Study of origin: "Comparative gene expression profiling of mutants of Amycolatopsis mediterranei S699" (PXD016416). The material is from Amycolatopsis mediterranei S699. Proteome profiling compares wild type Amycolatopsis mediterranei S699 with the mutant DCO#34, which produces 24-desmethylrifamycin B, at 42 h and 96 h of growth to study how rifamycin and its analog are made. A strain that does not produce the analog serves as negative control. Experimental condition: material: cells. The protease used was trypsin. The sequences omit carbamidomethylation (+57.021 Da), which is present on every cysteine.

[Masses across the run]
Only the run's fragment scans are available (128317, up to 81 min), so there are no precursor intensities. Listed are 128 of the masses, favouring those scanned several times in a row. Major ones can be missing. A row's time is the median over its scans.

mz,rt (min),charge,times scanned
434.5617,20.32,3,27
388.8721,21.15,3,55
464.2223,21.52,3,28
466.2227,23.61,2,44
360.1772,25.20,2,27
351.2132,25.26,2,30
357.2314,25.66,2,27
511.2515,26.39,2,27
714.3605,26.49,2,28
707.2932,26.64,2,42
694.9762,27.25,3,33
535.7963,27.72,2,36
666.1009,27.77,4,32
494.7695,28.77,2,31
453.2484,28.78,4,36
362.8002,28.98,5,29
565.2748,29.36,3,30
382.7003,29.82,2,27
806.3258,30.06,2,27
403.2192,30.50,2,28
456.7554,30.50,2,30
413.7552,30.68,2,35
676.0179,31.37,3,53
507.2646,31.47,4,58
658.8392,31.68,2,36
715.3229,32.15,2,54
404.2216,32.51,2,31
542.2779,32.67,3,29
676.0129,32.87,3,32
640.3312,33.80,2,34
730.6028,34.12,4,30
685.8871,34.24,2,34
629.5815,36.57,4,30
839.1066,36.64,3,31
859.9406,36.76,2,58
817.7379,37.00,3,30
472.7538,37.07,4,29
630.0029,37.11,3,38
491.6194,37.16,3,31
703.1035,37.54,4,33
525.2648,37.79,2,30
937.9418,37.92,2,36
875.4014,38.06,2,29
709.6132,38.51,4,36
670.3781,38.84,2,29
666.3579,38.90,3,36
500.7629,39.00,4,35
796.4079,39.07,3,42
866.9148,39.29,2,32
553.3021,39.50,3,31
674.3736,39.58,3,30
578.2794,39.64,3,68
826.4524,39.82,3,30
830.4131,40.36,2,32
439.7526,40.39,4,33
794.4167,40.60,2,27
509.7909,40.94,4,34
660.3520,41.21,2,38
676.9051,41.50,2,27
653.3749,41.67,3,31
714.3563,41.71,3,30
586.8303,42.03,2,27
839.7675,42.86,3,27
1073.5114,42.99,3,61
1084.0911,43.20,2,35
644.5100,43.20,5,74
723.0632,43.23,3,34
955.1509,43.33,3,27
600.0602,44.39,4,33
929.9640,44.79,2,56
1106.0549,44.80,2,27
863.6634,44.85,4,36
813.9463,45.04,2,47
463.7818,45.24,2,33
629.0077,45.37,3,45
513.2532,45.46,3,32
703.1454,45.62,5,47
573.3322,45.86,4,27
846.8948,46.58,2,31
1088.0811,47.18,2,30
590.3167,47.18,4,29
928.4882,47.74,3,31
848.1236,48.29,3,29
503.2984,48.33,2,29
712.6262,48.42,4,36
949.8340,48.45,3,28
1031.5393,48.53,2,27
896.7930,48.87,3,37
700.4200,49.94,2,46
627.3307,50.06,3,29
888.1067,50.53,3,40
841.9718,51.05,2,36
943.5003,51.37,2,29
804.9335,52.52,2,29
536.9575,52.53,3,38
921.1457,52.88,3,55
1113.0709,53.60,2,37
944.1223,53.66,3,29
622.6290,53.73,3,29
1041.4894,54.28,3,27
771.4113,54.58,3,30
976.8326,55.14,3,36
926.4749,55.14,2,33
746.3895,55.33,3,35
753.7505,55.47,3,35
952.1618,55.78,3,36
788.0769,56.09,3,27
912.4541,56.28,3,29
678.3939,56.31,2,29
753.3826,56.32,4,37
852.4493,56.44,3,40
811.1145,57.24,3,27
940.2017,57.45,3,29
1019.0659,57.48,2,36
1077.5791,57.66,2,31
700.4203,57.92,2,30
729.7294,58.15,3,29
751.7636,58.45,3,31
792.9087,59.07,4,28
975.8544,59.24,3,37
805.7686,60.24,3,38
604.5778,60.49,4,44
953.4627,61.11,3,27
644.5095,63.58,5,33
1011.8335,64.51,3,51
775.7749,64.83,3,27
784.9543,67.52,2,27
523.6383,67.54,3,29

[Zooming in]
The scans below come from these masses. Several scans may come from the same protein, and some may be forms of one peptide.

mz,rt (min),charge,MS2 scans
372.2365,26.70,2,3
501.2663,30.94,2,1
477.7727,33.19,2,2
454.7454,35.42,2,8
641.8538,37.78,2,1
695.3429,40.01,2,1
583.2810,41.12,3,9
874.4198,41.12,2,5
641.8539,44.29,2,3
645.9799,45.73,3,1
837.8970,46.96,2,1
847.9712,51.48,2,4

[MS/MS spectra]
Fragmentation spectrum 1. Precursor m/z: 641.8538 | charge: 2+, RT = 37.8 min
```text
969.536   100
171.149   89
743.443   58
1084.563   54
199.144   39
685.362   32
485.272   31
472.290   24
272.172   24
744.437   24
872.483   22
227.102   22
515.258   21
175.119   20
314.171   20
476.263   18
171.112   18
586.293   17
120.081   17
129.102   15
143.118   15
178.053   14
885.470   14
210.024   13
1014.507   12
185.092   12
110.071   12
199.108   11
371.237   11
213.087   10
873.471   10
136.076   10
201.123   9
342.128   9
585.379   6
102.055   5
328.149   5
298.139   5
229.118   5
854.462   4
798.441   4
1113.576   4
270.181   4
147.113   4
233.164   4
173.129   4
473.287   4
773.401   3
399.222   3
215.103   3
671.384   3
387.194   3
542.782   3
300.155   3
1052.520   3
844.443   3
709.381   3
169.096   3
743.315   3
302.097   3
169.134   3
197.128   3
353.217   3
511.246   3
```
What each peak is:
175.12  y(1)
272.17  y(2)
371.24  y(3)
472.29  y(4)
743.44  y(7)
872.48  y(8)
969.54  y(9)
485.27  y(9)^2
1084.56  y(10)
542.78  y(10)^2
199.14  b(2)
314.17  b(3)
476.26  y(9)-H2O^2
171.15  a(2)
169.13  VP-CO internal
173.13  TV-CO internal
185.09  DP-CO internal
197.13  VP internal
199.11  PE-CO internal
201.12  TV internal
213.09  DP internal
215.10  VD internal
227.10  PE internal
328.15  PET internal
342.13  DPE internal
102.06  imm. E
Proposed peptides: {"VVDPETGLTVPR": "99%"}
Protein: AMP-binding domain protein (RAM_43600, A0A9R0P6D5)
Probable co-eluting peptide: AVVESIVAGAPDR (2+, m/z 642.35): b(2) 171.11, b(3) 270.18, b(4) 399.22, y(5) 515.26, y(6) 586.29, y(7) 685.36, y(8) 798.44

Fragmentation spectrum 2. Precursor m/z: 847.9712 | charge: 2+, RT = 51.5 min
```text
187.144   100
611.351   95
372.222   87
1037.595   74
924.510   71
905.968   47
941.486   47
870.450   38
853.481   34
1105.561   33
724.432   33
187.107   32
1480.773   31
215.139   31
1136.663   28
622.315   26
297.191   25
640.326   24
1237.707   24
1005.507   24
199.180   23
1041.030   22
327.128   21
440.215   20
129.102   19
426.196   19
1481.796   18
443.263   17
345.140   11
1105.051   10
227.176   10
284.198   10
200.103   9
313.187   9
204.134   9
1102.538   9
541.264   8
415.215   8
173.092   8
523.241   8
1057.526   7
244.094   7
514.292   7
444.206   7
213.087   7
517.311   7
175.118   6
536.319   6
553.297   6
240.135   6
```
What each peak is:
204.13  y(2)
372.22  y(4)
443.26  y(5)
514.29  y(6)
611.35  y(7)
724.43  y(8)
853.48  y(9)
924.51  y(10)
1037.60  y(11)
1136.66  y(12)
1237.71  y(13)
215.14  b(2)
187.11  y(2)-NH3
440.22  b(5)-H2O
541.26  b(6)-H2O
640.33  b(7)-H2O
187.14  a(2)
240.14  PAA internal
244.09  GGE internal
284.20  VIA internal
297.19  PAK internal
345.14  GGET internal
536.32  PAAPAK internal
Proposed peptides: {"TIGGETVIAELPAAPAKG": "99%"}
Protein: Phosphatidylserine decarboxylase proenzyme (psd, A0A9R0P6J9)

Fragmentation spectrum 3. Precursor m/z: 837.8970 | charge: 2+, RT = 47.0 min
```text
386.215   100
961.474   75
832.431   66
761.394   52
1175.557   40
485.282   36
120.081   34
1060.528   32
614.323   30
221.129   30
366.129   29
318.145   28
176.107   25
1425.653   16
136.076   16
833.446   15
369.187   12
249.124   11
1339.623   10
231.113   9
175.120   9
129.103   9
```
What each peak is: none
Proposed peptides: no peptide assigned
Some peaks fit a peptide that may have been co-isolated: FTSYDVEAFEVPGGR (2+, m/z 837.39): y(1) 175.12, b(2) 249.12, y(4) 386.22, y(5) 485.28, y(6) 614.32, y(7) 761.39, y(8) 832.43, y(9) 961.47

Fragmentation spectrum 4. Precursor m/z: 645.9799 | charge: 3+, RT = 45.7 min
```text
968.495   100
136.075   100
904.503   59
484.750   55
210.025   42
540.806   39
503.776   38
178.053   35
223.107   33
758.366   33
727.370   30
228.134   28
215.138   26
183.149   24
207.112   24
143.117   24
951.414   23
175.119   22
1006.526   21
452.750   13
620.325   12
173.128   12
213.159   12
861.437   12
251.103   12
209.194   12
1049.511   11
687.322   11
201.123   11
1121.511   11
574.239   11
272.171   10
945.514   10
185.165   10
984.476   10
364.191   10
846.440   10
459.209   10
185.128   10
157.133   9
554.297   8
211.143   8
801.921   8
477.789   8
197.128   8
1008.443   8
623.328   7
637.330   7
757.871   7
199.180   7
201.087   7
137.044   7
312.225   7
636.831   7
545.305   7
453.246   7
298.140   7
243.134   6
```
What each peak is:
175.12  y(1)
459.21  y(3)
574.24  y(4)
687.32  y(5)
758.37  y(6)
968.50  y(8)
484.75  y(8)^2
620.33  y(11)^2
757.87  y(14)^2
251.10  b(2)
623.33  y(5)-CH4SO
904.50  y(8)-CH4SO
452.75  y(8)-CH4SO^2
951.41  b(10)-NH3
223.11  a(2)
136.08  imm. Y
Proposed peptides: {"YSGNTSSASIPLALDHM[Oxidation]R": "99%"}
Protein: Beta-ketoacyl-[acyl-carrier-protein] synthase III (fabH, A0A9R0NU14)

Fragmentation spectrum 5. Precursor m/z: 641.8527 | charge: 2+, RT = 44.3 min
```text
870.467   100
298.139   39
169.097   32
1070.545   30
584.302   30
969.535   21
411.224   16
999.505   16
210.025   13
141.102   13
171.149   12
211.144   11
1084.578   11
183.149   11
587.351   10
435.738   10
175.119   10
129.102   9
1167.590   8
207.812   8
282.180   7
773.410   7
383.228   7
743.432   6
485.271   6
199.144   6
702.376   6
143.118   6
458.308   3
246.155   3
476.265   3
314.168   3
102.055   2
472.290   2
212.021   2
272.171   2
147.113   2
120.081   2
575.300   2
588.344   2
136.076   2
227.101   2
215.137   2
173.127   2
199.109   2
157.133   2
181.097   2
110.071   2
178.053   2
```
Same precursor as scan 1, but 7 min later. The peaks in common include that scan's b(2), b(3), y(1), y(2), y(4), y(7), y(9) and y(9)^2.
What each peak is:
175.12  y(1)
272.17  y(2)
472.29  y(4)
743.43  y(7)
969.54  y(9)
485.27  y(9)^2
199.14  b(2)
314.17  b(3)
411.22  b(4)
476.27  y(9)-H2O^2
171.15  a(2)
383.23  a(4)
102.06  imm. E
Proposed peptides: {"VVDPETGLTVPR": "99%"}
Protein: AMP-binding domain protein (RAM_43600, A0A9R0P6D5)
Probable co-eluting peptide: IPAEPADELVAR (2+, m/z 640.85): b(2) 211.14, y(2) 246.16, b(3) 282.18, y(4) 458.31, y(5) 587.35, y(6) 702.38, y(7) 773.41, y(8) 870.47, y(9) 999.51, y(10) 1070.55

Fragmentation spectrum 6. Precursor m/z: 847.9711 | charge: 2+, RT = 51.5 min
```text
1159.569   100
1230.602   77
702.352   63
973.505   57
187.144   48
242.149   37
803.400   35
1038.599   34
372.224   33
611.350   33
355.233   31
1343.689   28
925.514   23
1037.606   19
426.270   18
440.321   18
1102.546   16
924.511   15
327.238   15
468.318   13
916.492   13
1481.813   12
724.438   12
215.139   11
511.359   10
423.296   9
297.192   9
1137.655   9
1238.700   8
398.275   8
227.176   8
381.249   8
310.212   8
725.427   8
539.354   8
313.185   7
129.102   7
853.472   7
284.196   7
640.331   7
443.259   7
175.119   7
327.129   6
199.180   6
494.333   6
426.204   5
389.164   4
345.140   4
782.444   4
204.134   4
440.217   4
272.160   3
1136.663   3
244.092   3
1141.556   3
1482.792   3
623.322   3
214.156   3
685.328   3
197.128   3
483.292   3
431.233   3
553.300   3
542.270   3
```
The same precursor as scan 2 and at about the same time. The peaks in common include that scan's y(4), y(5), y(7), y(8), y(9), y(10), y(11) and y(12).
What each peak is:
204.13  y(2)
372.22  y(4)
443.26  y(5)
611.35  y(7)
724.44  y(8)
853.47  y(9)
924.51  y(10)
1037.61  y(11)
1136.66  y(12)
215.14  b(2)
272.16  b(3)
197.13  b(2)-H2O
440.22  b(5)-H2O
640.33  b(7)-H2O
187.14  a(2)
244.09  GGE internal
284.20  VIA internal
297.19  PAK internal
345.14  GGET internal
Proposed peptides: {"TIGGETVIAELPAAPAKG": "99%"}
Protein: Phosphatidylserine decarboxylase proenzyme (psd, A0A9R0P6J9)

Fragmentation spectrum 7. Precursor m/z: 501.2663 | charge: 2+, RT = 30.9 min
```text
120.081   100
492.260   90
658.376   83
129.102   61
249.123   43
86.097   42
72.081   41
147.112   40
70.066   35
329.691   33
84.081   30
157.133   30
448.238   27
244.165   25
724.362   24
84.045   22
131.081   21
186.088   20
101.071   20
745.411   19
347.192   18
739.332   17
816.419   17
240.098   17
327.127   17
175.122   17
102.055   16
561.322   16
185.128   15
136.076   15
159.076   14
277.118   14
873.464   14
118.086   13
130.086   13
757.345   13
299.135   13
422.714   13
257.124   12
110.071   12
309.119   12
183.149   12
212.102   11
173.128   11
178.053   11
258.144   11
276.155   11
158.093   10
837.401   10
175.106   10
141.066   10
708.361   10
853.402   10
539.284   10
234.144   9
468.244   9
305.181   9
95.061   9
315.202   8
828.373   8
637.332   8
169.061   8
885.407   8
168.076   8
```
What each peak is:
147.11  y(1)
276.16  y(2)
347.19  y(3)
448.24  y(4)
561.32  y(5)
658.38  y(6)
329.69  y(6)^2
745.41  y(7)
873.46  y(9)
186.09  b(2)
257.12  b(3)
129.10  y(1)-H2O
130.09  y(1)-NH3
258.14  y(2)-H2O
168.08  b(2)-H2O
169.06  b(2)-NH3
240.10  b(3)-NH3
327.13  b(4)-NH3
637.33  b(7)-H2O
708.36  b(8)-H2O
837.40  b(9)-H2O
101.07  a(1)
158.09  a(2)
492.26  p-H2O^2
131.08  AS-CO internal
141.07  AS-H2O internal
159.08  AS internal
70.07  imm. P
84.05  imm. E-H2O
84.08  imm. K-NH3
86.10  imm. L/I
102.06  imm. E
Proposed peptides: {"QGASPLTAEK": "99%"}
Protein: AMP-binding domain protein (RAM_43600, A0A9R0P6D5)

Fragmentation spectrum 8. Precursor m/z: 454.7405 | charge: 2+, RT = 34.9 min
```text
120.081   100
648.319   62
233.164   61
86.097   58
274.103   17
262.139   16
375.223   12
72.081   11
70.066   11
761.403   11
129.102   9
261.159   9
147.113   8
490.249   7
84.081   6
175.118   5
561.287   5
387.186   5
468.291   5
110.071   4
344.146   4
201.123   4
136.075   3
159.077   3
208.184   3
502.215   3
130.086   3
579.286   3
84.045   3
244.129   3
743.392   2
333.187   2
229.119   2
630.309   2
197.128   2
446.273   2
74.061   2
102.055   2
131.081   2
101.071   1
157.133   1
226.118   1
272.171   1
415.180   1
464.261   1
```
What each peak is:
147.11  y(1)
262.14  y(2)
375.22  y(3)
490.25  y(4)
561.29  y(5)
648.32  y(6)
761.40  y(7)
261.16  b(2)
129.10  y(1)-H2O
130.09  y(1)-NH3
244.13  y(2)-H2O
630.31  y(6)-H2O
743.39  y(7)-H2O
233.16  a(2)
131.08  SA-CO internal
159.08  SA internal
201.12  LS internal
229.12  DL internal
274.10  SAD internal
344.15  DLD internal
387.19  LSAD internal
415.18  ADLD internal
84.08  imm. K-NH3
86.10  imm. L/I
120.08  imm. F
Proposed peptides: {"FLSADLDK": "99%"}
Protein: Phosphatidylserine decarboxylase proenzyme (psd, A0A9R0P6J9)

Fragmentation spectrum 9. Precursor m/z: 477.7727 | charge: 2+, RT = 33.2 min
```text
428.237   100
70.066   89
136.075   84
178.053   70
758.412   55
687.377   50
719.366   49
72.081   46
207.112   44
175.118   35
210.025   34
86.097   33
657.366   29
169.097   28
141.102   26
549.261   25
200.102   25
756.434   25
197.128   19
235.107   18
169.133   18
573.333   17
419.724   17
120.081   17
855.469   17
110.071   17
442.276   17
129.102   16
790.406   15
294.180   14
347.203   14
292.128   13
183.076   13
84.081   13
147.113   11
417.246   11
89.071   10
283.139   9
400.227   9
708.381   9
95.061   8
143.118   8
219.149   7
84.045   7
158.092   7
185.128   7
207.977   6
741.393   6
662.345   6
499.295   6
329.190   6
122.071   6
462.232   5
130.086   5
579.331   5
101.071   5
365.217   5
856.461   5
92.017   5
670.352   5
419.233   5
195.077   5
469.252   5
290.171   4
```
What each peak is:
175.12  y(1)
417.25  y(3)
573.33  y(5)
687.38  y(6)
758.41  y(7)
855.47  y(8)
428.24  y(8)^2
197.13  b(2)
158.09  y(1)-NH3
670.35  y(6)-NH3
741.39  y(7)-NH3
419.23  y(8)-H2O^2
419.72  y(8)-NH3^2
169.13  a(2)
141.10  PA-CO internal
169.10  PA internal
283.14  PAN internal
70.07  imm. P
72.08  imm. V
84.05  imm. E-H2O
86.10  imm. L/I
Proposed peptides: {"VPANGVIER": "99%"}
Protein: Phosphatidylserine decarboxylase proenzyme (psd, A0A9R0P6J9)

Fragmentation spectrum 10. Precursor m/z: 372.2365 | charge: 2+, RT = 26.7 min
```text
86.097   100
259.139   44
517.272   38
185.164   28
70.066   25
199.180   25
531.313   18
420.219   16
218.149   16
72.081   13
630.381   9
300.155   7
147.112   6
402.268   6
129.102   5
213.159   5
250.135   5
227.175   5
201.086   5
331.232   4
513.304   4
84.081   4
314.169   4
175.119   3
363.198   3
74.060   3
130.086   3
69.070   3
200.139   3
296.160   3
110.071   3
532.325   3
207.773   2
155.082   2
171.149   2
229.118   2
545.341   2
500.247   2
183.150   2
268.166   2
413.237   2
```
What each peak is:
147.11  y(1)
218.15  y(2)
331.23  y(3)
402.27  y(4)
531.31  y(5)
630.38  y(6)
213.16  b(2)
413.24  b(4)
129.10  y(1)-H2O
130.09  y(1)-NH3
200.14  y(2)-H2O
513.30  y(5)-H2O
185.16  a(2)
201.09  EA internal
229.12  VE internal
296.16  EAI-H2O internal
300.16  VEA internal
314.17  EAI internal
72.08  imm. V
84.08  imm. K-NH3
86.10  imm. L/I
Proposed peptides: {"IVEAIAK": "99%"}
Protein: Beta-ketoacyl-[acyl-carrier-protein] synthase III (fabH, A0A9R0NU14)

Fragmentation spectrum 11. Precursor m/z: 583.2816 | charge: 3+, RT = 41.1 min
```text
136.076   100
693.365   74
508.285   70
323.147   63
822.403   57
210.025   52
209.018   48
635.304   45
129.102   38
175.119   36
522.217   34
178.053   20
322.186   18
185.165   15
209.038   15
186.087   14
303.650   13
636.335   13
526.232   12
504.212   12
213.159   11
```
What each peak is:
175.12  y(1)
322.19  y(2)
508.29  y(4)
636.34  y(5)
693.37  y(6)
822.40  y(7)
522.22  b(4)
635.30  b(5)
504.21  b(4)-H2O
186.09  GQ internal
136.08  imm. Y
Proposed peptides: {"DDKYIYQEGQSVFR": "99%"}
Protein: Beta-ketoacyl-[acyl-carrier-protein] synthase III (fabH, A0A9R0NU14)

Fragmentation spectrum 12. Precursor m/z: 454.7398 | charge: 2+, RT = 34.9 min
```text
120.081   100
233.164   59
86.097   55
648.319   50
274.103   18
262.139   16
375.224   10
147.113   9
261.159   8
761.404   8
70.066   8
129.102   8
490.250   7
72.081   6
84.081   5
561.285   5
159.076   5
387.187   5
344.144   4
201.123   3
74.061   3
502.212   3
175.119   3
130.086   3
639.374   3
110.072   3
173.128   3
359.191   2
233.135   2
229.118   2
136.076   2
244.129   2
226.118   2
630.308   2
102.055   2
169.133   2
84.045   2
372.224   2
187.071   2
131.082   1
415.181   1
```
The same precursor as scan 8 and at about the same time. Recurring here: scan 8's b(2), y(1), y(2), y(3), y(4), y(5), y(6) and y(7).
What each peak is:
147.11  y(1)
262.14  y(2)
375.22  y(3)
490.25  y(4)
561.29  y(5)
648.32  y(6)
761.40  y(7)
261.16  b(2)
129.10  y(1)-H2O
130.09  y(1)-NH3
244.13  y(2)-H2O
630.31  y(6)-H2O
233.16  a(2)
131.08  SA-CO internal
159.08  SA internal
173.13  LS-CO internal
187.07  AD internal
201.12  LS internal
229.12  DL internal
274.10  SAD internal
344.14  DLD internal
387.19  LSAD internal
415.18  ADLD internal
84.08  imm. K-NH3
86.10  imm. L/I
120.08  imm. F
Proposed peptides: {"FLSADLDK": "99%"}
Protein: Phosphatidylserine decarboxylase proenzyme (psd, A0A9R0P6J9)

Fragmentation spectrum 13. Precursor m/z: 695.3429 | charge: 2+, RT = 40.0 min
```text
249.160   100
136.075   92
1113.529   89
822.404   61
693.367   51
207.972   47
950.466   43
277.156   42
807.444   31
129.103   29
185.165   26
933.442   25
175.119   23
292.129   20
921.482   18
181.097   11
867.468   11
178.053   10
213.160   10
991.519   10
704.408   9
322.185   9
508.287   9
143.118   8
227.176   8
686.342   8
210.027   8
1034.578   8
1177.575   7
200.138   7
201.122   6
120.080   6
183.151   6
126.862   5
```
Relative to scan 11, this peptide measures about 358.15 Da lighter. Recurring here: that scan's y(1), y(2), y(4), y(6) and y(7). Moved by the same mass: scan 11's b(5) to 277.16 (b(2) here).
What each peak is:
175.12  y(1)
322.19  y(2)
508.29  y(4)
693.37  y(6)
822.40  y(7)
950.47  y(8)
1113.53  y(9)
277.16  b(2)
933.44  y(8)-NH3
249.16  a(2)
686.34  p-H2O^2
292.13  YQ internal
120.08  imm. F
136.08  imm. Y
Proposed peptides: {"YIYQEGQSVFR": "99%"}
Protein: Beta-ketoacyl-[acyl-carrier-protein] synthase III (fabH, A0A9R0NU14)

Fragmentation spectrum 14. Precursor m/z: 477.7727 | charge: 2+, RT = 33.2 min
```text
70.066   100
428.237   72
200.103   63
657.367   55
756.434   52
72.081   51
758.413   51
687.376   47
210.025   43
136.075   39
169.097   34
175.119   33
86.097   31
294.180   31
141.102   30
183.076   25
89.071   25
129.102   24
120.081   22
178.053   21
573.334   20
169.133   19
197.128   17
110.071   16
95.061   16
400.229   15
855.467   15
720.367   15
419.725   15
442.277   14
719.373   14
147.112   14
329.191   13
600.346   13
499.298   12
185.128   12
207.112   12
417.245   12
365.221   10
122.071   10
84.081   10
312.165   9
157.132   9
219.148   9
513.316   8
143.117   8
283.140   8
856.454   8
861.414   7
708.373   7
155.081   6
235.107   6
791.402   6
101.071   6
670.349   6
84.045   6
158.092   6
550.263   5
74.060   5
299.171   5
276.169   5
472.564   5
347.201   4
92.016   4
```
Same precursor as scan 9 and at about the same time. Shared peaks include that scan's b(2), y(1), y(3), y(5), y(6), y(7), y(8) and y(8)^2.
What each peak is:
175.12  y(1)
417.25  y(3)
573.33  y(5)
687.38  y(6)
758.41  y(7)
855.47  y(8)
428.24  y(8)^2
197.13  b(2)
158.09  y(1)-NH3
670.35  y(6)-NH3
419.73  y(8)-NH3^2
169.13  a(2)
283.14  PAN internal
70.07  imm. P
72.08  imm. V
84.05  imm. E-H2O
86.10  imm. L/I
Proposed peptides: {"VPANGVIER": "99%"}
Protein: Phosphatidylserine decarboxylase proenzyme (psd, A0A9R0P6J9)

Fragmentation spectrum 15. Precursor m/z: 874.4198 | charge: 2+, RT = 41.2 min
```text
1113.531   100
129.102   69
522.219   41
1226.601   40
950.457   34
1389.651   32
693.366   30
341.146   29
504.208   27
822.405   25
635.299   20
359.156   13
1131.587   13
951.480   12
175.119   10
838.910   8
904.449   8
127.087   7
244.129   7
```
The same neutral mass as scan 11, at another charge and at about the same time. Shared peaks include that scan's b(4), b(5), y(1), y(6) and y(7).
What each peak is:
175.12  y(1)
693.37  y(6)
822.41  y(7)
950.46  y(8)
1113.53  y(9)
1226.60  y(10)
359.16  b(3)
522.22  b(4)
635.30  b(5)
341.15  b(3)-H2O
504.21  b(4)-H2O
244.13  DK internal
Proposed peptides: {"DDKYIYQEGQSVFR": "99%"}
Protein: Beta-ketoacyl-[acyl-carrier-protein] synthase III (fabH, A0A9R0NU14)

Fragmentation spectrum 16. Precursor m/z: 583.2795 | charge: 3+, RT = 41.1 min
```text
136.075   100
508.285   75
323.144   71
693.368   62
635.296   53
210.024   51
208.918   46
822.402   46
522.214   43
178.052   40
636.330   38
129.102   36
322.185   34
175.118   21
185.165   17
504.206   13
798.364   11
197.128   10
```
The same precursor as scan 11 and at about the same time. The peaks in common include scan 11's b(4), b(5), y(1), y(2), y(4), y(5), y(6) and y(7).
What each peak is:
175.12  y(1)
322.19  y(2)
508.29  y(4)
636.33  y(5)
693.37  y(6)
822.40  y(7)
522.21  b(4)
635.30  b(5)
798.36  b(6)
504.21  b(4)-H2O
136.08  imm. Y
Proposed peptides: {"DDKYIYQEGQSVFR": "99%"}
Protein: Beta-ketoacyl-[acyl-carrier-protein] synthase III (fabH, A0A9R0NU14)

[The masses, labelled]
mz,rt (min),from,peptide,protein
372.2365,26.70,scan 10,IVEAIAK,fabH
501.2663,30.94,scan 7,QGASPLTAEK,AMP-binding domain protein (A0A9R0P6D5)
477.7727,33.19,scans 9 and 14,VPANGVIER,psd
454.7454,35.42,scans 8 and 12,FLSADLDK,psd
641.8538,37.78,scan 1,VVDPETGLTVPR,AMP-binding domain protein (A0A9R0P6D5)
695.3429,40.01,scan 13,YIYQEGQSVFR,fabH
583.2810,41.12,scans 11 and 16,DDKYIYQEGQSVFR,fabH
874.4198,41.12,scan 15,DDKYIYQEGQSVFR,fabH
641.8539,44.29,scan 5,VVDPETGLTVPR,AMP-binding domain protein (A0A9R0P6D5)
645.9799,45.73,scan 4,YSGNTSSASIPLALDHM[Oxidation]R,fabH
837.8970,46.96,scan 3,unknown,-
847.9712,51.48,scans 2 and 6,TIGGETVIAELPAAPAKG,psd

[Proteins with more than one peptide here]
- Scans 1, 5 and 7: 2 peptides of AMP-binding domain protein (RAM_43600, A0A9R0P6D5). These scans cover residues 371-382 and 487-496 of its 552 residues.
- Scans 2, 6, 8, 9, 12 and 14: 3 peptides of Phosphatidylserine decarboxylase proenzyme (psd, A0A9R0P6J9). These scans cover residues 125-133, 141-148 and 224-241 of its 241 residues.
- Scans 4, 10, 11, 13, 15 and 16: 4 peptides of Beta-ketoacyl-[acyl-carrier-protein] synthase III (fabH, A0A9R0NU14). These scans cover residues 206-219, 255-261 and 280-297 of its 327 residues.